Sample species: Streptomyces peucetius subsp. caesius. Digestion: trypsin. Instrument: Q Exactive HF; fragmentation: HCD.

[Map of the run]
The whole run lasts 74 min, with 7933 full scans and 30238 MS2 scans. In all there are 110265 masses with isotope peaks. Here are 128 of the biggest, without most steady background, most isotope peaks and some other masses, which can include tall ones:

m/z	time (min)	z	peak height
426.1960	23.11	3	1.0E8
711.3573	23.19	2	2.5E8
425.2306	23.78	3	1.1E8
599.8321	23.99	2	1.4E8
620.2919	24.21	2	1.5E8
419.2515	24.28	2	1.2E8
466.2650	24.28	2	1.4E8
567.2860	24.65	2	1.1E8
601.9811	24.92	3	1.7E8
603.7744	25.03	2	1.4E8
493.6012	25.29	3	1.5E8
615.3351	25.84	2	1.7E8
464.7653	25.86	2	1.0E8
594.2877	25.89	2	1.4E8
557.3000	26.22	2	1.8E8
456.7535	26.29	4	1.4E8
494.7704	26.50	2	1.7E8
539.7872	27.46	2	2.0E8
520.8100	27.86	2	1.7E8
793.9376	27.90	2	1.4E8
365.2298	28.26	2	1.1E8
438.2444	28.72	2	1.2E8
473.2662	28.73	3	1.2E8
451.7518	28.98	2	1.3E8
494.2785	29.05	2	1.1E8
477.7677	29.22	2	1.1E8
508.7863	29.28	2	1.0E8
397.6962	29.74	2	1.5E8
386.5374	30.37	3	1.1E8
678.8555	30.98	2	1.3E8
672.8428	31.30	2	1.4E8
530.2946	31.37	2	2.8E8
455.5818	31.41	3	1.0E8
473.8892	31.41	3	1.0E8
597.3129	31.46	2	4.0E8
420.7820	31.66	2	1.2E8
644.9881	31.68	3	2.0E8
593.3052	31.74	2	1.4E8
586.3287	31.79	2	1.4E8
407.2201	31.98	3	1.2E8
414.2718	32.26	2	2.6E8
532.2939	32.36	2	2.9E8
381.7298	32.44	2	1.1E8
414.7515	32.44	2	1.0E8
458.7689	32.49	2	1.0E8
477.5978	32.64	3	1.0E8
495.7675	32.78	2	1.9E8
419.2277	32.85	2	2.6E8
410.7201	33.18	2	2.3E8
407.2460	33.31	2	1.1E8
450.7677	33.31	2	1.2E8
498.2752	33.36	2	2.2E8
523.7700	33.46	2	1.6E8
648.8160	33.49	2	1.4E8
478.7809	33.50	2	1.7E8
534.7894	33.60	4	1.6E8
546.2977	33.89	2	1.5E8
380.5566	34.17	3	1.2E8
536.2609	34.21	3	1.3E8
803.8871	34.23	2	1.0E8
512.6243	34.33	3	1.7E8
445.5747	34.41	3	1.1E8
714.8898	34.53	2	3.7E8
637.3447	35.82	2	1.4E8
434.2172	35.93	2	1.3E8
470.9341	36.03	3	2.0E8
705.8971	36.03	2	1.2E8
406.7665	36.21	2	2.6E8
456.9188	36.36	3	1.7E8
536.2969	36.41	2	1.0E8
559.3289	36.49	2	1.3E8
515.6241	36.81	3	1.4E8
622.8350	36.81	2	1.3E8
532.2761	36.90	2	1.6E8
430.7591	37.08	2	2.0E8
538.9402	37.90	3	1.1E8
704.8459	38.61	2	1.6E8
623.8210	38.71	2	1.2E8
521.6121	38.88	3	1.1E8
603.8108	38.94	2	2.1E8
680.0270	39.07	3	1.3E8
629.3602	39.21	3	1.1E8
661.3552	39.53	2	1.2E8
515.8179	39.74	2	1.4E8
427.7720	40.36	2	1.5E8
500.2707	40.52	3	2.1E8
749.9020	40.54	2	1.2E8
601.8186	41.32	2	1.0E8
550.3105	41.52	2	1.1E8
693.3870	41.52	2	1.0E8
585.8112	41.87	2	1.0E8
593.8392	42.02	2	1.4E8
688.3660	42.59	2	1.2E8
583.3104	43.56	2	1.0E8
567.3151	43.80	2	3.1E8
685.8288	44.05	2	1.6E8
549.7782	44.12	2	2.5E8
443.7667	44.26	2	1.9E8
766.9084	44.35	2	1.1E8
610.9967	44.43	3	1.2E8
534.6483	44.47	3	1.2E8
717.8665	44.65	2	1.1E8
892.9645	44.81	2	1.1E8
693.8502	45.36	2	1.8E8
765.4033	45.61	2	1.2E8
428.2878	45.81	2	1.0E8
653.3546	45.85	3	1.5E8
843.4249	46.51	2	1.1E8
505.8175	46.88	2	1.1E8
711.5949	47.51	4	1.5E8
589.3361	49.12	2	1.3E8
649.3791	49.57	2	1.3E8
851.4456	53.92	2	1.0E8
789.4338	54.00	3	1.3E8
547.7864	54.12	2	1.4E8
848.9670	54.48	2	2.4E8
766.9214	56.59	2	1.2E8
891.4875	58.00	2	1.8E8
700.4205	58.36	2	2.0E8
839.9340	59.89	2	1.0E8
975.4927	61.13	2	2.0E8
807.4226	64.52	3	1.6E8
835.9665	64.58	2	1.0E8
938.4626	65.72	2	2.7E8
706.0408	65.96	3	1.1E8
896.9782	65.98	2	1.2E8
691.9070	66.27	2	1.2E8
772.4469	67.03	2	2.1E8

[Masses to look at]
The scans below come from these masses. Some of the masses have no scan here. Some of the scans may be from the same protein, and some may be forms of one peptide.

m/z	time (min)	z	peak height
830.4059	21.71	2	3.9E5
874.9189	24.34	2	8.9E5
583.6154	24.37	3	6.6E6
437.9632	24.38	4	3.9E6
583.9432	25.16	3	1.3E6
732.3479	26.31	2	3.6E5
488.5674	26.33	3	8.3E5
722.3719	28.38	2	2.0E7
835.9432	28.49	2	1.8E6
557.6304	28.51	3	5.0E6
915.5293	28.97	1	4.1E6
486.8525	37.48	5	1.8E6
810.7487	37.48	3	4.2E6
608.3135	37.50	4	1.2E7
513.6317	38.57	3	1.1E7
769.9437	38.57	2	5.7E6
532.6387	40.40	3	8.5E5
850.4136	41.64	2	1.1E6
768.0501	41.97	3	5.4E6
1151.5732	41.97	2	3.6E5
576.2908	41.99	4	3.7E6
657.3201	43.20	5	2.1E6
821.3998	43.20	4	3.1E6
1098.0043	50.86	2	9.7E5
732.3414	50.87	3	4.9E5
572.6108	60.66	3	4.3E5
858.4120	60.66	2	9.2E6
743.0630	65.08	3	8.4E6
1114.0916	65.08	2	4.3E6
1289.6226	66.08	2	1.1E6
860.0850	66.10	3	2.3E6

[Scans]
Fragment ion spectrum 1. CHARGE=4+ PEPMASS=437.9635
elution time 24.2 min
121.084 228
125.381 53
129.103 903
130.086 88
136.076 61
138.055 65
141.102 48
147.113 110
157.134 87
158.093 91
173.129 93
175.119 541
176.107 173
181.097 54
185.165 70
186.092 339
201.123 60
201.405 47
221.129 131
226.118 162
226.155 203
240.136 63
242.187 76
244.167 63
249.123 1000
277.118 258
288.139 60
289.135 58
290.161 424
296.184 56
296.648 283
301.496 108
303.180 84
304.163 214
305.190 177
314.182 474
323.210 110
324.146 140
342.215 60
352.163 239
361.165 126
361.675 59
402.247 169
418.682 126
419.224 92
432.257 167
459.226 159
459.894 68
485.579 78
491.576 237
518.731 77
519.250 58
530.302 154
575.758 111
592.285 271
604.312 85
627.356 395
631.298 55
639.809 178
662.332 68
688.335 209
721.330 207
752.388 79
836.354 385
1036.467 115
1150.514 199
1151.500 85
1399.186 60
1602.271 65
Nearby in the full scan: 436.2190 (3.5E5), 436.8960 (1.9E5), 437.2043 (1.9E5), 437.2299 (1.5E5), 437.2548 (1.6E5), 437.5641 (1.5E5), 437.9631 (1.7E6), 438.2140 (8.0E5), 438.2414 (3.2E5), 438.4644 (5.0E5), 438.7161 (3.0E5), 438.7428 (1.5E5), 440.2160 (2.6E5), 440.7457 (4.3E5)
Shortlist:
- FEPPKNSIDEC[Carbamidomethyl]KER - confident, 99%
Annotated peaks:
158.093  y1-NH3
173.129  int. SI-CO
175.119  y1
201.123  int. SI
226.155  int. PK
249.123  a2
277.118  b2
289.135  int. C[Carbamidomethyl]K
296.648  y4^2
304.163  y2
323.210  int. PPK
352.163  y5-H2O^2
361.165  y5^2
418.682  y6^2
432.257  y3
459.226  y11^3
491.576  y12^3
575.758  y9^2
592.285  y4
631.298  y10-NH3^2
639.809  y10^2
688.335  y11^2
721.330  y5
836.354  y6
1036.467  y8
1150.514  y9

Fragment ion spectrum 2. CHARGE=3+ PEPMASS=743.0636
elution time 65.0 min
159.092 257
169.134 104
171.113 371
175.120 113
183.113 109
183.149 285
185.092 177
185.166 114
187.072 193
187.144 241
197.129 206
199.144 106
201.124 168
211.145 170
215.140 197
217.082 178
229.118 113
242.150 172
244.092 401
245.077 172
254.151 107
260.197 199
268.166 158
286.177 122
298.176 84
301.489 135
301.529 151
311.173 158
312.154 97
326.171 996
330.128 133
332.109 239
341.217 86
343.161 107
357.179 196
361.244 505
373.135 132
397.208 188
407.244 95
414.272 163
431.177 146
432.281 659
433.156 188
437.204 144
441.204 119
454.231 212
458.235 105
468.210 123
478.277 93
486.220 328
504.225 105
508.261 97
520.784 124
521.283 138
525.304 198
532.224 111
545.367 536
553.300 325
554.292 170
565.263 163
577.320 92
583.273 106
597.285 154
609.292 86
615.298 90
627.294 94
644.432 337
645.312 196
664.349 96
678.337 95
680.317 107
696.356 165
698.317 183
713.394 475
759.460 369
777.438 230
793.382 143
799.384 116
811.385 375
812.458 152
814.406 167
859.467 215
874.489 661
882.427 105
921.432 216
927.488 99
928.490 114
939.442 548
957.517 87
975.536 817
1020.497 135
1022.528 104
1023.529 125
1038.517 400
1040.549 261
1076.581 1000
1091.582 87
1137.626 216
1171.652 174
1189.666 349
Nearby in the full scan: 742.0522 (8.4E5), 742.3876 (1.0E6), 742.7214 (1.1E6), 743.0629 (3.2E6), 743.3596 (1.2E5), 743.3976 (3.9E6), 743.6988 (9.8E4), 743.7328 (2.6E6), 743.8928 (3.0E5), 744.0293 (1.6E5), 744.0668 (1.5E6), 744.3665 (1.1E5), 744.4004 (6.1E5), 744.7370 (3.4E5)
Shortlist:
- LGADEPLDAGVLTTDDVIATIK - confident, 99%
Annotated peaks:
171.113  b2
183.149  int. PL-CO
187.072  int. AD
187.144  int. LT-CO
197.129  int. LT-H2O
201.124  int. LD-CO
211.145  int. PL
215.140  int. LT
217.082  int. TD
229.118  int. LD
242.150  b3
244.092  int. GAD
245.077  int. DE
260.197  y2
268.166  int. IAT-H2O
286.177  int. IAT
326.171  int. PLD
330.128  int. DDV
332.109  int. TDD
341.217  int. AGVL
343.161  int. DAGV
357.179  b4
361.244  y3
373.135  int. GADE
397.208  int. PLDA
414.272  y4-H2O
431.177  int. TDDV
432.281  y4
433.156  int. TTDD
454.231  int. PLDAG
468.210  b5-H2O
486.220  b5
545.367  y5
553.300  int. PLDAGV
565.263  b6-H2O
583.273  b6
644.432  y6
678.337  b7-H2O
696.356  b7
759.460  y7
793.382  b8-H2O
811.385  b8
874.489  y8
882.427  b9
921.432  b10-H2O
927.488  y18-NH3^2
939.442  b10
957.517  y9-H2O
975.536  y9
1020.497  b11-H2O
1038.517  b11
1076.581  y10
1171.652  y11-H2O
1189.666  y11

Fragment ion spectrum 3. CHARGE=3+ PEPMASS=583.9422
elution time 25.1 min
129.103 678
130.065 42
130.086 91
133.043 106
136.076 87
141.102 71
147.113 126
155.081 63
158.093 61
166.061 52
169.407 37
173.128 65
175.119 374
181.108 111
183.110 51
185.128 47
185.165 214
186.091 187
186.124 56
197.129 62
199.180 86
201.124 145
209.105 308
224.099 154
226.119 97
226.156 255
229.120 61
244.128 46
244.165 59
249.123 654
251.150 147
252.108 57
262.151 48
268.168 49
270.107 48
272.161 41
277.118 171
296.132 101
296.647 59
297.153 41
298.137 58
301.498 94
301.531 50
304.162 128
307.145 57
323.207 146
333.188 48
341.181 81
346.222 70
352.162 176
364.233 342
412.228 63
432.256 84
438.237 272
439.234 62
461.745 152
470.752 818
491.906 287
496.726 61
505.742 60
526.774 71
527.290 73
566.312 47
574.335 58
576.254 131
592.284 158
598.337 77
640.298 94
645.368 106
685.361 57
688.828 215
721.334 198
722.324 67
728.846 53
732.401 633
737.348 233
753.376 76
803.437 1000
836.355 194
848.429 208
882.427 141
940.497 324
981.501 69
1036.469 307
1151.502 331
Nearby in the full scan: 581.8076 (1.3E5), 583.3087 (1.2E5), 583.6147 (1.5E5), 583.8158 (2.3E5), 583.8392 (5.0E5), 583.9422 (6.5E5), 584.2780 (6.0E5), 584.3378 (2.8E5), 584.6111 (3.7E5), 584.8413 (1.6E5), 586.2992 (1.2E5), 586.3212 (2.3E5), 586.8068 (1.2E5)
Compared with scan 1, this peptide measures about 0.98 Da heavier. Recurring here: scan 1's y1, y2, y3, y4, y4^2, y5, y6 and y8. Shifted by that mass, divided by the ion's charge: that scan's y9 to 1151.502, y9^2 to 576.254, y10^2 to 640.298, y11^2 to 688.828, y12^3 to 491.906.
Shortlist:
- FEPPKN[Deamidated]SIDEC[Carbamidomethyl]KER - confident, 99%
Annotated peaks:
133.043  immonium C(cam)
158.093  y1-NH3
175.119  y1
249.123  a2
277.118  b2
296.647  y4^2
304.162  y2
323.207  int. PPK
341.181  int. PKN[Deamidated]
352.162  y5-H2O^2
432.256  y3
438.237  int. PPKN[Deamidated]
491.906  y12^3
576.254  y9^2
592.284  y4
640.298  y10^2
688.828  y11^2
721.334  y5
728.846  y12-NH3^2
737.348  y12^2
836.355  y6
1036.469  y8
1151.502  y9

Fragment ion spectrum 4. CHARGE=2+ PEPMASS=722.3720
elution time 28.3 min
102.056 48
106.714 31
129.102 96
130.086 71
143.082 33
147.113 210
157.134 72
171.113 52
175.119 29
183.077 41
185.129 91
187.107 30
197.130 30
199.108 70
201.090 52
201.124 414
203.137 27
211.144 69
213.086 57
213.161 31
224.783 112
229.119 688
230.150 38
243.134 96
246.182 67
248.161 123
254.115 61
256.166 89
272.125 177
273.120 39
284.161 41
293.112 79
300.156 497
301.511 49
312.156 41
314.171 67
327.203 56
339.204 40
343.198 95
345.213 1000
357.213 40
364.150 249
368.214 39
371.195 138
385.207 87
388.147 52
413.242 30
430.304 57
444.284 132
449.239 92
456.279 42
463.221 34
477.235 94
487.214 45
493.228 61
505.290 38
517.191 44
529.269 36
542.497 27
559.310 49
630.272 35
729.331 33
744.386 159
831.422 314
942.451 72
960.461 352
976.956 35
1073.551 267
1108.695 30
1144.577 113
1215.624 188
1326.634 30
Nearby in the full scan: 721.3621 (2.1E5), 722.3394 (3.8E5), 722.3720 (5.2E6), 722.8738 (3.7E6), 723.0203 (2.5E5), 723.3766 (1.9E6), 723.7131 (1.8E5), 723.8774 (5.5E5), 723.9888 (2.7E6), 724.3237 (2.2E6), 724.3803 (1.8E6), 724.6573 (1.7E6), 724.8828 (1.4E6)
Shortlist:
- VEAALESGQDVPTK - confident, 99%
Annotated peaks:
102.056  immonium E
129.102  y1-H2O
130.086  y1-NH3
143.082  int. AA
147.113  y1
157.134  int. AL-CO
171.113  int. PT-CO
185.129  int. AL
197.130  int. VP
199.108  int. PT
201.124  a2
229.119  b2
230.150  y2-H2O
243.134  int. LE
248.161  y2
254.115  int. EAA-H2O
256.166  int. AAL
272.125  int. EAA
273.120  int. SGQ
300.156  b3
312.156  int. DVP
314.171  int. ALE
327.203  y3-H2O
343.198  a4
345.213  y3
371.195  b4
385.207  int. EAAL
388.147  int. SGQD
444.284  y4
559.310  y5
744.386  y7
831.422  y8
942.451  y9-H2O
960.461  y9
1073.551  y10
1144.577  y11
1215.624  y12

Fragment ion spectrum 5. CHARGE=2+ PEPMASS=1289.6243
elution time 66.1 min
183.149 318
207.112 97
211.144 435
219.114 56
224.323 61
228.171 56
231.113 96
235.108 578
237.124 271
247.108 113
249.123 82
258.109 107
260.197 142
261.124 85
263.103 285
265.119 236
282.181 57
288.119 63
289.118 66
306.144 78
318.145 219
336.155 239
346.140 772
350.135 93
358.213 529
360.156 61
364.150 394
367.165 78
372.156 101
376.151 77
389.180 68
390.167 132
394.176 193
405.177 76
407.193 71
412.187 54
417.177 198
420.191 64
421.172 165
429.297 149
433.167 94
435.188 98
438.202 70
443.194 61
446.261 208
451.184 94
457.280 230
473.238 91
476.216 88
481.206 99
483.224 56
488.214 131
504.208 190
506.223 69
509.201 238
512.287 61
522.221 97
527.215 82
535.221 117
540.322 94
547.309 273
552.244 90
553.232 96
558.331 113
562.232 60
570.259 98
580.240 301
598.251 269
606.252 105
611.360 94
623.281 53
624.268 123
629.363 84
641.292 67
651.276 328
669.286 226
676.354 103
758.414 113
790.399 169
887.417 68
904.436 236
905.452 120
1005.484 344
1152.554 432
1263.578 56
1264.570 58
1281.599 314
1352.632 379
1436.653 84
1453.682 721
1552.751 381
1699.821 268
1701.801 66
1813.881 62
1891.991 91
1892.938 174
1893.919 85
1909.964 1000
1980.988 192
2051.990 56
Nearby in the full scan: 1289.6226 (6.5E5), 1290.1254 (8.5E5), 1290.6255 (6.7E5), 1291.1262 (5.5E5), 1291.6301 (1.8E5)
Shortlist:
- DFTYAAPLFVTAEFTNNETGEIK - confident, 99%
Annotated peaks:
183.149  int. PL-CO
211.144  int. PL
231.113  int. FT-H2O
235.108  a2
237.124  int. TY-CO
247.108  int. TY-H2O
249.123  int. FT
260.197  y2
263.103  b2
265.119  int. TY
282.181  int. APL
288.119  int. ETG
306.144  int. YAA
336.155  a3
346.140  b3-H2O
358.213  int. PLF
364.150  b3
394.176  int. FTY-H2O
407.193  int. TYAA
412.187  int. FTY
446.261  y4
457.280  int. PLFV
483.224  int. FTYA
509.201  b4-H2O
527.215  b4
547.309  y5
558.331  int. PLFVT
570.259  a5
580.240  b5-H2O
598.251  b5
629.363  int. PLFVTA
641.292  a6
651.276  b6-H2O
669.286  b6
676.354  y6
790.399  y7
887.417  y8-NH3
904.436  y8
1005.484  y9
1152.554  y10
1263.578  y11-H2O
1264.570  y11-NH3
1281.599  y11
1352.632  y12
1436.653  y13-NH3
1453.682  y13
1552.751  y14
1699.821  y15
1892.938  y17-NH3
1909.964  y17
1980.988  y18

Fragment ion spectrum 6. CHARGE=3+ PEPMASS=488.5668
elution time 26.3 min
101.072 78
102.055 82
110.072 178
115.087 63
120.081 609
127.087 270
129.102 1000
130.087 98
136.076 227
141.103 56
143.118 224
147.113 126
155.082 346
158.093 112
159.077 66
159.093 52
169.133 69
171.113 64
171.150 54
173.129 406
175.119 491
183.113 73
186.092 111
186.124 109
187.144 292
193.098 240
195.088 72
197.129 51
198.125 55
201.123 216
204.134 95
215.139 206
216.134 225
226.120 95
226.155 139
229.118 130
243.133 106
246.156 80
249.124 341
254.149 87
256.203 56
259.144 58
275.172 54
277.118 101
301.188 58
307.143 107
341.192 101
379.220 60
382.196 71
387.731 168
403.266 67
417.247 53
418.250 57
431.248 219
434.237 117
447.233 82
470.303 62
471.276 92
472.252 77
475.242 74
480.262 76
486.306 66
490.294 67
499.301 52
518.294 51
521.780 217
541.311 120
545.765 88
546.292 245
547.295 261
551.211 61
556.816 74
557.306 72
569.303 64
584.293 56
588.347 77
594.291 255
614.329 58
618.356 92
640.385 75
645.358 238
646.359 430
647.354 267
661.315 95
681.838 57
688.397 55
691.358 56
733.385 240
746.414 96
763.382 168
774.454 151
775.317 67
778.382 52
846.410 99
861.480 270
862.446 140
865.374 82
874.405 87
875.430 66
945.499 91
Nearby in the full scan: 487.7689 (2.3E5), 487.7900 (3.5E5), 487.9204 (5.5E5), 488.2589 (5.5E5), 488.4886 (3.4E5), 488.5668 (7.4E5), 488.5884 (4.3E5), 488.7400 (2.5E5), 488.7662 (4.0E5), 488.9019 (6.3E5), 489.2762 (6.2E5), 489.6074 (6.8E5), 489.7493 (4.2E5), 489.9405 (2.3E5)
Against scan 1, the neutral mass is about 285.15 Da lighter. Shared peaks include scan 1's b2. Moved by the same mass, divided by the ion's charge: scan 1's y3 to 147.113 (y1 here), y4 to 307.143 (y2 here), y6 to 551.211 (y4 here), y9 to 865.374 (y7 here), y11^2 to 545.765 (y9^2 here).
Shortlist:
- FEPPKNSIDEC[Carbamidomethyl]K - probable, 90%
Annotated peaks:
102.055  immonium E
120.081  immonium F
129.102  y1-H2O
130.087  y1-NH3
147.113  y1
249.124  a2
277.118  b2
307.143  y2
545.765  y9^2
551.211  y4
594.291  y10^2
865.374  y7

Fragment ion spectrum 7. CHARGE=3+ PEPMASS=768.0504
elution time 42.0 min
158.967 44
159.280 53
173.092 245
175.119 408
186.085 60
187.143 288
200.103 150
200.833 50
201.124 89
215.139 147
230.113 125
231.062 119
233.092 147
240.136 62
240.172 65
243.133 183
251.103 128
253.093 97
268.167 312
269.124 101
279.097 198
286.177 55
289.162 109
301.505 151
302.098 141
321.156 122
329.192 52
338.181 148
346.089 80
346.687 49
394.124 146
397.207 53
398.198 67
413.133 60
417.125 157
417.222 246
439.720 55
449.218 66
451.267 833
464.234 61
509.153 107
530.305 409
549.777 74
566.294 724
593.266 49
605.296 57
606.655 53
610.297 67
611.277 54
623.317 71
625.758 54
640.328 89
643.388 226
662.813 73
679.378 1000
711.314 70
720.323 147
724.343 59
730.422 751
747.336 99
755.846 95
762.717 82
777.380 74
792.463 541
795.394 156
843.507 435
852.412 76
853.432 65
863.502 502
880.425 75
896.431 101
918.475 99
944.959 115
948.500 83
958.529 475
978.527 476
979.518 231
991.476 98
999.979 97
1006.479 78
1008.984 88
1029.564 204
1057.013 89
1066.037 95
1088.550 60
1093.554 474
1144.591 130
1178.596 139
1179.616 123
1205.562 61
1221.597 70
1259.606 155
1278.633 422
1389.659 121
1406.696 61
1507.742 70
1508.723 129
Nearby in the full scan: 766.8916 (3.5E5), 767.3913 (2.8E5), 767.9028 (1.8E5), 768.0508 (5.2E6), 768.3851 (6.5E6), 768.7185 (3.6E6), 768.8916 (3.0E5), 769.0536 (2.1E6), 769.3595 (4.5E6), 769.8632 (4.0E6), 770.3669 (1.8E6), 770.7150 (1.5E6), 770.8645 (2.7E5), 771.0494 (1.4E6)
Shortlist:
- ATLEKDHTQGQDDALLDIYR - confident, 99%
Annotated peaks:
173.092  b2
175.119  y1
187.143  int. TL-CO
215.139  int. TL
230.113  int. TQ
231.062  int. DD
243.133  int. LE
253.093  int. DH
268.167  b3-H2O
286.177  b3
302.098  int. DDA
321.156  y2-NH3
338.181  y2
397.207  b4-H2O
398.198  b7^2
439.720  b8-H2O^2
451.267  y3
566.294  y4
605.296  b11^2
640.328  b6-H2O
662.813  b12^2
679.378  y5
711.314  b13-H2O^2
720.323  b13^2
747.336  b14-NH3^2
755.846  b14^2
777.380  b7-H2O
792.463  y6
795.394  b7
863.502  y7
880.425  y15^2
978.527  y8
999.979  y17-H2O^2
1008.984  y17^2
1057.013  y18-NH3^2
1093.554  y9
1221.597  y10
1278.633  y11
1389.659  y12-NH3
1406.696  y12
1507.742  y13

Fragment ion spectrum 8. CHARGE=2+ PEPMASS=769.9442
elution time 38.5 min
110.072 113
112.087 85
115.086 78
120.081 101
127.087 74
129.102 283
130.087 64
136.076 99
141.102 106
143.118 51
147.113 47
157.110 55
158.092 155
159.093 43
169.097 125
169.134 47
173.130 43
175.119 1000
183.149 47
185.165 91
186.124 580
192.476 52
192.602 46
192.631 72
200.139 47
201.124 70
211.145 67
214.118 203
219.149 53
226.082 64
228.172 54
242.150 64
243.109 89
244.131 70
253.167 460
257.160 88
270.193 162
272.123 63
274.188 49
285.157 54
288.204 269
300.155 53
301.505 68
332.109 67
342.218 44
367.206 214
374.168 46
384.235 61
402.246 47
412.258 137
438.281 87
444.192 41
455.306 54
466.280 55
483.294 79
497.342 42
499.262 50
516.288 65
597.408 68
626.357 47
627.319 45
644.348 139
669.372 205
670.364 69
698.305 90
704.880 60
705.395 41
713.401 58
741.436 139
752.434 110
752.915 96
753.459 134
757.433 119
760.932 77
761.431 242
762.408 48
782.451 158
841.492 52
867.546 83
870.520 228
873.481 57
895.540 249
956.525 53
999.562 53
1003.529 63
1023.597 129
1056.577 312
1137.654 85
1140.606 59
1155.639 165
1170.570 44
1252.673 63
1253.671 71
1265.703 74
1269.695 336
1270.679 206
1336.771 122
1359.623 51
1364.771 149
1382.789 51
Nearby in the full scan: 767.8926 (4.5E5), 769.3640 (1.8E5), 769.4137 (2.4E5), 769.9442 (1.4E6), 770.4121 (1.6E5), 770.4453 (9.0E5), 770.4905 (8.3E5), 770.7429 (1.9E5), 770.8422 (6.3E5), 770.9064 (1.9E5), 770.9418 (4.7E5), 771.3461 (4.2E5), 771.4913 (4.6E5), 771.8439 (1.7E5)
Shortlist:
- LRNVGELIQNQVR - confident, 99%
Annotated peaks:
112.087  immonium R-NH3
157.110  y1-H2O
158.092  y1-NH3
175.119  y1
186.124  int. NV-CO
214.118  int. NV
242.150  int. IQ
243.109  int. QN
253.167  b2-NH3
257.160  y2-NH3
270.193  b2
274.188  y2
300.155  int. GEL
367.206  b3-NH3
384.235  b3
402.246  y3
466.280  b4-NH3
499.262  y4-NH3
516.288  y4
627.319  y5-NH3
644.348  y5
669.372  b6
704.880  y12-NH3^2
713.401  y12^2
757.433  y6
760.932  precursor-H2O^2
761.431  precursor-NH3^2
782.451  b7
867.546  a8
870.520  y7
895.540  b8
999.562  y8
1023.597  b9
1056.577  y9
1137.654  b10
1155.639  y10
1252.673  y11-NH3
1253.671  y11-NH3 13C
1265.703  b11
1269.695  y11
1336.771  a12
1364.771  b12

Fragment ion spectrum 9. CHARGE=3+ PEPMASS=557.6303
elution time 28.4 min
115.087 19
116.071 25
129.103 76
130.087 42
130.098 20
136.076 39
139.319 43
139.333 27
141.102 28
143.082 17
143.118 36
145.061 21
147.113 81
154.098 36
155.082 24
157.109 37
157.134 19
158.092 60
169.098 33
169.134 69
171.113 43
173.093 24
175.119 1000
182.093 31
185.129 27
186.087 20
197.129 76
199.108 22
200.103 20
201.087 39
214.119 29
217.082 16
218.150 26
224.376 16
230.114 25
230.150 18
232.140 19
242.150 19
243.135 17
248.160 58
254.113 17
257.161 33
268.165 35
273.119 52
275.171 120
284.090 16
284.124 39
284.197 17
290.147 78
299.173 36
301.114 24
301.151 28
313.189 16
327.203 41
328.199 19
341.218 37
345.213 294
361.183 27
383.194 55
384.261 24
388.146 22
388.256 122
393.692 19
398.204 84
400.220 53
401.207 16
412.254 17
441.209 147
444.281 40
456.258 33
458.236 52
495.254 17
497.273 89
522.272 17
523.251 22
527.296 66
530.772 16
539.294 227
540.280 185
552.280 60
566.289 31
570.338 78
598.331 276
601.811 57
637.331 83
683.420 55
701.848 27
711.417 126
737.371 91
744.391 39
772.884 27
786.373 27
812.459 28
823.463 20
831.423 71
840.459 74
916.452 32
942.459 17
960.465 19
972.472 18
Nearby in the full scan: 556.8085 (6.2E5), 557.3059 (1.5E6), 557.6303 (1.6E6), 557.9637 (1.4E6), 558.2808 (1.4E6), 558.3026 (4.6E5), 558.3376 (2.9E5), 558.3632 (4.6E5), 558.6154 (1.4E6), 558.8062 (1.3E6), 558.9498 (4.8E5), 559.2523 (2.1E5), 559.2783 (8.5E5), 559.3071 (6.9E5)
Compared with scan 4, this peptide measures about 227.14 Da heavier. The peaks in common include scan 4's y1, y2, y3, y4, y7, y8 and y9. Moved by the same mass: that scan's b2 to 456.258 (b4 here), b3 to 527.296 (b5 here), b4 to 598.331 (b6 here).
Shortlist:
- ARVEAALESGQDVPTK - confident, 99%
Annotated peaks:
116.071  y2-NH3^2
129.103  y1-H2O
130.087  y1-NH3
147.113  y1
230.150  y2-H2O
248.160  y2
273.119  int. SGQ
301.114  int. GQD
327.203  y3-H2O
345.213  y3
388.146  int. SGQD
401.207  int. ALES
444.281  y4
456.258  b4
527.296  b5
570.338  a6
598.331  b6
683.420  a7
711.417  b7
744.391  y7
812.459  a8
831.423  y8
840.459  b8
942.459  y9-H2O
960.465  y9

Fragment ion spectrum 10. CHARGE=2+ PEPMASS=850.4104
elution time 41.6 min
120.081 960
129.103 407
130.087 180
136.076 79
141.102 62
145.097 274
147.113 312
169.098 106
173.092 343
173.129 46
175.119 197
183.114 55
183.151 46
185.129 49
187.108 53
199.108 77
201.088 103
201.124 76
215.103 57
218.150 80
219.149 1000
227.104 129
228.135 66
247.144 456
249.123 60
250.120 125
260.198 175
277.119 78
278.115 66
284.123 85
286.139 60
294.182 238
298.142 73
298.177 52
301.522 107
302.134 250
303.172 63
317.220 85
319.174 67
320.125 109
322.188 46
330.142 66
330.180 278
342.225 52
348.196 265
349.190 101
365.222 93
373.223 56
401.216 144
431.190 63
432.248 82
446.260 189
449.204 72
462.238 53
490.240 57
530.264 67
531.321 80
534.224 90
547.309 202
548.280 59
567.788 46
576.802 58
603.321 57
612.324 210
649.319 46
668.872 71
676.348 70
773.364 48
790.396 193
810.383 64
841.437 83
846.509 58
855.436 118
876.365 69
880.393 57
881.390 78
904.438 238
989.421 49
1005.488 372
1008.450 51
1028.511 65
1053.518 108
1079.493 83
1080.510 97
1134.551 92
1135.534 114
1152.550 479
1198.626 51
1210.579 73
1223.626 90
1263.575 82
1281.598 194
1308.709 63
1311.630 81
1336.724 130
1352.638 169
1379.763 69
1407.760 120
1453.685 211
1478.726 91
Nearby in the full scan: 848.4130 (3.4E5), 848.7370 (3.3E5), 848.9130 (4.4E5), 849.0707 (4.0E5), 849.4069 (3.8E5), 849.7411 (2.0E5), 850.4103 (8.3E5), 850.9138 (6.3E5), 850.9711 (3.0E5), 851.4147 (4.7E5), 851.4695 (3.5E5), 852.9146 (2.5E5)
Against scan 5, the neutral mass is about 878.43 Da lighter. Shared peaks include that scan's y6, y7, y8, y9, y10, y11, y12 and y13.
Shortlist:
- FVTAEFTNNETGEIK - confident, 99%
Annotated peaks:
120.081  immonium F
129.103  y1-H2O
130.087  y1-NH3
145.097  int. TA-CO
147.113  y1
173.092  int. TA
173.129  int. VT-CO
183.114  int. VT-H2O
201.088  int. AE
201.124  int. VT
219.149  a2
247.144  b2
249.123  int. FT
260.198  y2
277.119  int. EF
284.123  int. TAE-H2O
302.134  int. TAE
330.142  int. TNN
330.180  b3-H2O
348.196  b3
401.216  b4-H2O
446.260  y4
449.204  int. TAEF
530.264  b5-H2O
547.309  y5
676.348  y6
773.364  y7-NH3
790.396  y7
904.438  y8
1005.488  y9
1134.551  y10-H2O
1135.534  y10-NH3
1152.550  y10
1263.575  y11-H2O
1281.598  y11
1352.638  y12
1453.685  y13

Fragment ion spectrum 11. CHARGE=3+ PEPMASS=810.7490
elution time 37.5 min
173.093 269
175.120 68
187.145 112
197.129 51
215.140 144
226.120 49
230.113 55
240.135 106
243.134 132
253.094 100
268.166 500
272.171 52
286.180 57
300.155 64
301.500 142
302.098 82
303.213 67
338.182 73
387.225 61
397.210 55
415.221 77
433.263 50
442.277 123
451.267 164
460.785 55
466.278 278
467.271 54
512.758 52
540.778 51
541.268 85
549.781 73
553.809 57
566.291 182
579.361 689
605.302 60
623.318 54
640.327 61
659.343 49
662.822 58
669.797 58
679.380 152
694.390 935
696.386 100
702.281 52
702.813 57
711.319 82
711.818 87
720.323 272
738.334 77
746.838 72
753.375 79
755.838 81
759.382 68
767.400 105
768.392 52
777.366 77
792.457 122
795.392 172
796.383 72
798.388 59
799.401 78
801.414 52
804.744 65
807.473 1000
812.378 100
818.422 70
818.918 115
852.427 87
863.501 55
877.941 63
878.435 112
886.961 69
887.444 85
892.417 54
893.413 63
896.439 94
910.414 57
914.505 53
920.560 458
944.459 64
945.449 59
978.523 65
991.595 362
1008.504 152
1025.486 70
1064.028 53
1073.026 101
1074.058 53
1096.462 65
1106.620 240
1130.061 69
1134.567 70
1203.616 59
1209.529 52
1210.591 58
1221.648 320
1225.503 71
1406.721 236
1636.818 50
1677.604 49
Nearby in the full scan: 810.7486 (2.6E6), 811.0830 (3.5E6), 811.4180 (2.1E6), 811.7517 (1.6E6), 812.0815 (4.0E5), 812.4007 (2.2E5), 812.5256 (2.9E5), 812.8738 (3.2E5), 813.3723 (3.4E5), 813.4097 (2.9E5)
Relative to scan 7, this peptide measures about 128.10 Da heavier. The peaks in common include that scan's b2, b3, b7, b11^2, b12^2, b13^2 and b14^2. Shifted by that mass: that scan's y1 to 303.213 (y2 here), y2 to 466.278 (y3 here), y3 to 579.361 (y4 here), y4 to 694.390 (y5 here), y5 to 807.473 (y6 here).
Shortlist:
- ATLEKDHTQGQDDALLDIYRK - confident, 99%
Annotated peaks:
173.093  b2
187.145  int. TL-CO
197.129  int. TL-H2O
215.140  int. TL
230.113  int. TQ
243.134  int. LE
253.094  int. DH
268.166  b3-H2O
286.180  b3
300.155  int. DAL
302.098  int. DDA
303.213  y2
387.225  a4
397.210  b4-H2O
415.221  b4
460.785  y7^2
466.278  y3
512.758  b9^2
541.268  b10^2
553.809  y9^2
579.361  y4
605.302  b11^2
640.327  b6-H2O
662.822  b12^2
694.390  y5
711.319  b13-H2O^2
711.818  b13-NH3^2
720.323  b13^2
746.838  b14-H2O^2
755.838  b14^2
759.382  y13-NH3^2
767.400  a7
795.392  b7
804.744  precursor-H2O^3
807.473  y6
812.378  b15^2
818.422  y14^2
818.918  y14^2 13C
877.941  y15-H2O^2
878.435  b8-H2O
886.961  y15^2
896.439  b8
920.560  y7
944.459  y16^2
991.595  y8
1008.504  y17^2
1064.028  y18-H2O^2
1073.026  y18^2
1106.620  y9
1203.616  y10-H2O
1221.648  y10
1406.721  y12

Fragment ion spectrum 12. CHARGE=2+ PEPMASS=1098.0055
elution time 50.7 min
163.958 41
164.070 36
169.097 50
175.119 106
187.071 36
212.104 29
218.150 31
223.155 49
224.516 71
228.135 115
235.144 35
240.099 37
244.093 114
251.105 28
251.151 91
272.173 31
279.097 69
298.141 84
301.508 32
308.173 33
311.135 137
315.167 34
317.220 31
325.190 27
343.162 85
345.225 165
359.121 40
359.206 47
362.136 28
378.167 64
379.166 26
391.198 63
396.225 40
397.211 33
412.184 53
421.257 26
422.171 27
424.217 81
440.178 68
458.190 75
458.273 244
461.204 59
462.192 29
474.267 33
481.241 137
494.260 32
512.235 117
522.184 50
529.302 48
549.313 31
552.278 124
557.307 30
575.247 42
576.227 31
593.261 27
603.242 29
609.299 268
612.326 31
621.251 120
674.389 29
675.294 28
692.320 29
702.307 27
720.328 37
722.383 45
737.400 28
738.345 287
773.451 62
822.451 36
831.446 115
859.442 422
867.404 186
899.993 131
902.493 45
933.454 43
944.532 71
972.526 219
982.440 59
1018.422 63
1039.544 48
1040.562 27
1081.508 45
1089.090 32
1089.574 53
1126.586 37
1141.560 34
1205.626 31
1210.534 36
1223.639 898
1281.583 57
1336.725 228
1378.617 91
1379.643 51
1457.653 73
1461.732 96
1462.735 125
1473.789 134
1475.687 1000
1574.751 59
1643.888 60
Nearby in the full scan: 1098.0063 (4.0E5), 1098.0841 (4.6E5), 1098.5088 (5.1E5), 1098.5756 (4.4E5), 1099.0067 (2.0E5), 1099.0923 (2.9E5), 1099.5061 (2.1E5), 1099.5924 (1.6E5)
Shortlist:
- GGEVDYVPPAEVDYMDVSPR - confident, 99%
Annotated peaks:
175.119  y1
244.093  b3
272.173  y2
298.141  int. PAE
315.167  a4
343.162  b4
359.206  y3
378.167  int. VDY
397.211  int. PAEV
440.178  b5-H2O
458.190  b5
458.273  y4
494.260  int. PPAEV
512.235  int. PAEVD
593.261  a6
603.242  b6-H2O
621.251  b6
702.307  b7-H2O
720.328  b7
738.345  y13^2
867.404  y7
982.440  y8
1081.508  y9
1210.534  y10
1281.583  y11
1378.617  y12
1457.653  y13-H2O
1475.687  y13
1574.751  y14
Probably co-isolated: VQYLTQPPDFGGFSKPDLGK/2 at m/z 1097.57, with b2 228.135, y3 317.220, b3 391.198, y5 529.302, y14 1461.732

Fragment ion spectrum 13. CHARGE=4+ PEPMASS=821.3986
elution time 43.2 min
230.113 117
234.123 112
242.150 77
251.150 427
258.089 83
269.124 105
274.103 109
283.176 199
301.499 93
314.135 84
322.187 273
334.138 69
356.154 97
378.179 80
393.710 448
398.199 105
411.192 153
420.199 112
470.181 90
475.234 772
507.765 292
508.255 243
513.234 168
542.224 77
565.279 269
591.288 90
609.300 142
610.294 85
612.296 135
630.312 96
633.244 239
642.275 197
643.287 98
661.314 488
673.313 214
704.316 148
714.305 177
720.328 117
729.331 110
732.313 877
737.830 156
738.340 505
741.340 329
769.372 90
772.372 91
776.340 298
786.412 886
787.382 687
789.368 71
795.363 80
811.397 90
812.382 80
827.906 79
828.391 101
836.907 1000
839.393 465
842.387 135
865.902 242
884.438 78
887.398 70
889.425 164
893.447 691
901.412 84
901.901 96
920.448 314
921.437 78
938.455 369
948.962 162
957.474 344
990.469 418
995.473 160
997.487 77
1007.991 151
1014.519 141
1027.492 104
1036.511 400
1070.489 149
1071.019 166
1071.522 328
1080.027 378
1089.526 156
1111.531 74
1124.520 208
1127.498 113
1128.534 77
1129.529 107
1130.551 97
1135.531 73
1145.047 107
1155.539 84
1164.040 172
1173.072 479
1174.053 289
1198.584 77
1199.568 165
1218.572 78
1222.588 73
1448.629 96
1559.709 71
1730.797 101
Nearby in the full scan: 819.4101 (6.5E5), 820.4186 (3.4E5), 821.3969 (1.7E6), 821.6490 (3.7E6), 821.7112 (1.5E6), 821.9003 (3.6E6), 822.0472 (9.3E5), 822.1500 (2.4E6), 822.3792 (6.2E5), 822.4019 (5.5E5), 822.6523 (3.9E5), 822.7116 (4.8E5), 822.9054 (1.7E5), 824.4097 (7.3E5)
Shortlist:
- LHAGETETVGESGTQIVVETDDIDHFGNRR - confident, 99%
Annotated peaks:
230.113  int. TQ
242.150  int. QI
251.150  b2
274.103  int. GES
322.187  b3
393.710  y6^2
411.192  b8-H2O^2
420.199  b8^2
507.765  y8^2
508.255  b5
565.279  y9^2
591.288  b6-H2O
609.300  b6
673.313  y11^2
720.328  b7-H2O
729.331  y12-NH3^2
737.830  y12^2
738.340  b7
769.372  y6-NH3
786.412  y6
787.382  y13^2
811.397  a8
827.906  y14-H2O^2
828.391  y14-NH3^2
836.907  y14^2
839.393  b8
884.438  y15-H2O^2
893.447  y15^2
920.448  b9-H2O
938.455  b9
948.962  y16-NH3^2
957.474  y16^2
995.473  b10
997.487  y8-NH3
1007.991  y17^2
1014.519  y8
1027.492  y18-H2O^2
1036.511  y18^2
1071.019  y19-H2O^2
1071.522  y19-NH3^2
1080.027  y19^2
1111.531  y9-H2O
1124.520  b11
1135.531  y20-H2O^2
1164.040  y21-H2O^2
1173.072  y21^2
1222.588  y22^2
Probably co-isolated: HATC[Carbamidomethyl]YVPGKDDEVTIDWPC[Carbamidomethyl]AK/3 at m/z 821.38, with y3 378.179, b4 470.181, y4 475.234, b5 633.244, y5 661.314, b6 732.313, y6 776.340, y7 889.425, y8 990.469, y12 1448.629, y15 1730.797

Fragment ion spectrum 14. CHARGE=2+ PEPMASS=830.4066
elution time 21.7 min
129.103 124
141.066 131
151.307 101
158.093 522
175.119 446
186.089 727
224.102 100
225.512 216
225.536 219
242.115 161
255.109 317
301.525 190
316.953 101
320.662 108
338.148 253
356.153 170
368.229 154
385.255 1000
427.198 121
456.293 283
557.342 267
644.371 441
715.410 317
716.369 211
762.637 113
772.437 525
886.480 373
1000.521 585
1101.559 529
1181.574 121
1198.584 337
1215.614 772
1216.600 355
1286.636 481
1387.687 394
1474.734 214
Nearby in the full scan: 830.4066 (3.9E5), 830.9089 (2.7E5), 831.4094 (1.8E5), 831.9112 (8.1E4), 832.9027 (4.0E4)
Shortlist:
- NASTANTNNGASTAPLR - confident, 99%
Annotated peaks:
158.093  a2
175.119  y1
186.089  b2
255.109  b3-H2O
356.153  b4-H2O
368.229  y3-NH3
385.255  y3
427.198  b5-H2O
456.293  y4
557.342  y5
644.371  y6
715.410  y7
772.437  y8
886.480  y9
1000.521  y10
1101.559  y11
1198.584  y12-NH3
1215.614  y12
1286.636  y13
1387.687  y14
1474.734  y15

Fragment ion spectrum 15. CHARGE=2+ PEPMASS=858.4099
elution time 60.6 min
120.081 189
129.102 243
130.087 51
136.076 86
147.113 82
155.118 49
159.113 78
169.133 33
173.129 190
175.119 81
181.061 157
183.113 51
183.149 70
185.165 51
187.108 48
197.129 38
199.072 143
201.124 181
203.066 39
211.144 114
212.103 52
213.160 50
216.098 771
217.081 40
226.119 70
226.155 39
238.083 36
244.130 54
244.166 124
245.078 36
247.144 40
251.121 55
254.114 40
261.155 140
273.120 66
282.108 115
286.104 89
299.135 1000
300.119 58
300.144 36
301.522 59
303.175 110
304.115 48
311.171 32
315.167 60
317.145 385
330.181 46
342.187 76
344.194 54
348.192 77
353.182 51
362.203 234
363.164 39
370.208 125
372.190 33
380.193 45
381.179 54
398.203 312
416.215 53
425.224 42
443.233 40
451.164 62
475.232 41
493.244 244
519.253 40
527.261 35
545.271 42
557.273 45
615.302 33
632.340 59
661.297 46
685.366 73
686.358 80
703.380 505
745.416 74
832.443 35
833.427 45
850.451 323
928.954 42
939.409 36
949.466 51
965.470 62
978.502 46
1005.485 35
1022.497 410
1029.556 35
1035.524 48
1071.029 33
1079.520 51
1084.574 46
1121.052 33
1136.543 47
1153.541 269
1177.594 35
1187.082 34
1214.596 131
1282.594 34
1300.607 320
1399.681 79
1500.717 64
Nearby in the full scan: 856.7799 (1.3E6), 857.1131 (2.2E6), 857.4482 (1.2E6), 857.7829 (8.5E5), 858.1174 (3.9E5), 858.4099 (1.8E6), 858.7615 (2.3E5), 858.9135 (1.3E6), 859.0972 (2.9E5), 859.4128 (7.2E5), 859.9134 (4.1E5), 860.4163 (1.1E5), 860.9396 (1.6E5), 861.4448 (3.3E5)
Shortlist:
- SQTVFMGDFPLMTNK - confident, 99%
Annotated peaks:
120.081  immonium F
129.102  y1-H2O
130.087  y1-NH3
147.113  y1
173.129  int. TV-CO
183.113  int. TV-H2O
183.149  int. PL-CO
199.072  b2-NH3
201.124  int. TV
211.144  int. PL
216.098  b2
244.130  y2-NH3
247.144  int. VF
261.155  y2
299.135  b3-H2O
300.119  b3-NH3
317.145  b3
330.181  int. TVF-H2O
342.187  int. PLM
344.194  y3-H2O
348.192  int. TVF
362.203  y3
398.203  b4-H2O
416.215  b4
443.233  int. PLMT
451.164  int. FMGD
475.232  y4-H2O
493.244  y4
545.271  b5-H2O
557.273  int. PLMTN
685.366  y6-H2O
686.358  y6-NH3
703.380  y6
832.443  y7-H2O
833.427  y7-NH3
850.451  y7
965.470  y8
1022.497  y9
1153.541  y10
1282.594  y11-H2O
1300.607  y11
1399.681  y12
1500.717  y13

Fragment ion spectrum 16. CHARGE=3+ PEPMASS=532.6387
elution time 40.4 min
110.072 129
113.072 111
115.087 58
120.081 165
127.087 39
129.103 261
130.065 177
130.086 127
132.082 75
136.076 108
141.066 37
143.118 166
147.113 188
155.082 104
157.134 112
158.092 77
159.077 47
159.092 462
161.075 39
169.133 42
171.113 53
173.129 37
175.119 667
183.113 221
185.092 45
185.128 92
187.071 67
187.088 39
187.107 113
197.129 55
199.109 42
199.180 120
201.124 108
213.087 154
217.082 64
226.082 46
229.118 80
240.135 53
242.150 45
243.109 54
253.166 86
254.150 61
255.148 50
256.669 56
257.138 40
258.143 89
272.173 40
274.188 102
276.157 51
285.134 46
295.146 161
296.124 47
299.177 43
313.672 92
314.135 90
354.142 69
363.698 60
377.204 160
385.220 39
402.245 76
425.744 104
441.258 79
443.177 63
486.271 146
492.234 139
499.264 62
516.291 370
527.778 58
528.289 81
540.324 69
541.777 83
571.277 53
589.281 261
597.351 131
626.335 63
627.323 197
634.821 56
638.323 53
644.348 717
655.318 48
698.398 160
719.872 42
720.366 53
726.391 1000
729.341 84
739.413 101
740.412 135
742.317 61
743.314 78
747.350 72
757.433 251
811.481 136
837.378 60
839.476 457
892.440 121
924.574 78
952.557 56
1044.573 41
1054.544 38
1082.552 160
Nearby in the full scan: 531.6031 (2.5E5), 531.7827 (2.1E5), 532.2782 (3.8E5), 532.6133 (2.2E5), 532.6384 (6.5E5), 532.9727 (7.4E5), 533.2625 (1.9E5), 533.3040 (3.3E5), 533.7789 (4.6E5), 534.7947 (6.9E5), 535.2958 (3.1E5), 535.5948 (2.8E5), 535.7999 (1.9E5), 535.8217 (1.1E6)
Relative to scan 8, this peptide measures about 57.02 Da heavier. Shared peaks include that scan's y1, y2, y3, y4, y5 and y6. Shifted by that mass: scan 8's b3 to 441.258, b6 to 726.391, b7 to 839.476, b8 to 952.557.
Shortlist:
- [Carbamidomethyl]-LRNVGELIQNQVR - likely, 70%
- something unlisted - unlikely, 30%
Annotated peaks:
143.118  a1
158.092  y1-NH3
159.077  int. GE-CO
171.113  b1
175.119  y1
187.071  int. GE
242.150  int. IQ
243.109  int. QN
274.188  y2
299.177  b5^2
363.698  b6^2
385.220  y3-NH3
402.245  y3
441.258  b3
499.264  y4-NH3
516.291  y4
540.324  b4
597.351  b5
627.323  y5-NH3
644.348  y5
698.398  a6
726.391  b6
740.412  y6-NH3
757.433  y6
811.481  a7
839.476  b7
952.557  b8

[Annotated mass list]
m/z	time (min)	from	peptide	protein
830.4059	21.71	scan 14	NASTANTNNGASTAPLR	rpoB
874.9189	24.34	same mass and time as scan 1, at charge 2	FEPPKNSIDEC[Carbamidomethyl]KER	rpoB
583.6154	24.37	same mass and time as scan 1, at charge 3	FEPPKNSIDEC[Carbamidomethyl]KER	rpoB
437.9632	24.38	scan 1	FEPPKNSIDEC[Carbamidomethyl]KER	rpoB
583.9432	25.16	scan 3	FEPPKN[Deamidated]SIDEC[Carbamidomethyl]KER	rpoB
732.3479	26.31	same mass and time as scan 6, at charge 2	FEPPKNSIDEC[Carbamidomethyl]K	rpoB
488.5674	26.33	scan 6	FEPPKNSIDEC[Carbamidomethyl]K	rpoB
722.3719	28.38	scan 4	VEAALESGQDVPTK	rpoB
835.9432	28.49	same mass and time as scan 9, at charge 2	ARVEAALESGQDVPTK	rpoB
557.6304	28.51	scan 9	ARVEAALESGQDVPTK	rpoB
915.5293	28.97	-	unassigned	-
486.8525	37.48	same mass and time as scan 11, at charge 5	ATLEKDHTQGQDDALLDIYRK	rpoB
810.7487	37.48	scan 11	ATLEKDHTQGQDDALLDIYRK	rpoB
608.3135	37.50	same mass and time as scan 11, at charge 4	ATLEKDHTQGQDDALLDIYRK	rpoB
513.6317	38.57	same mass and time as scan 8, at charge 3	LRNVGELIQNQVR	rpoB
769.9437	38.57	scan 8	LRNVGELIQNQVR	rpoB
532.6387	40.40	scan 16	[Carbamidomethyl]-LRNVGELIQNQVR (uncertain)	rpoB, if the peptide is right
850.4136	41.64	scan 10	FVTAEFTNNETGEIK	rpoB
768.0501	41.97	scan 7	ATLEKDHTQGQDDALLDIYR	rpoB
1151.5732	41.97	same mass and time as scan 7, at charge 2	ATLEKDHTQGQDDALLDIYR	rpoB
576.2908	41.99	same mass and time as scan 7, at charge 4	ATLEKDHTQGQDDALLDIYR	rpoB
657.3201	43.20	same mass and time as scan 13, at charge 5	LHAGETETVGESGTQIVVETDDIDHFGNRR	rpoB
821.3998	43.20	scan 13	LHAGETETVGESGTQIVVETDDIDHFGNRR	rpoB
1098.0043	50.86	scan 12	GGEVDYVPPAEVDYMDVSPR	a variant or close relative of rpoB
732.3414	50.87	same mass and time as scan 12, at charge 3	GGEVDYVPPAEVDYMDVSPR	a variant or close relative of rpoB
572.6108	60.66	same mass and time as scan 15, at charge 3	SQTVFMGDFPLMTNK	rpoB
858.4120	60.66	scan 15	SQTVFMGDFPLMTNK	rpoB
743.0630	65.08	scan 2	LGADEPLDAGVLTTDDVIATIK	rpoB
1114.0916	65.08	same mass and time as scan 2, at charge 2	LGADEPLDAGVLTTDDVIATIK	rpoB
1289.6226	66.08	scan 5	DFTYAAPLFVTAEFTNNETGEIK	rpoB
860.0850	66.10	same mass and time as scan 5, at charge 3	DFTYAAPLFVTAEFTNNETGEIK	rpoB

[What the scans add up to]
- Scans 1, 2, 3, 4, 5, 6, 7, 8, 9, 10, 11, 12, 13, 14 and 15: 14 peptides of DNA-directed RNA polymerase subunit beta (rpoB, A0ABY6IC83) or of its close relatives. Scan 16 may belong here too.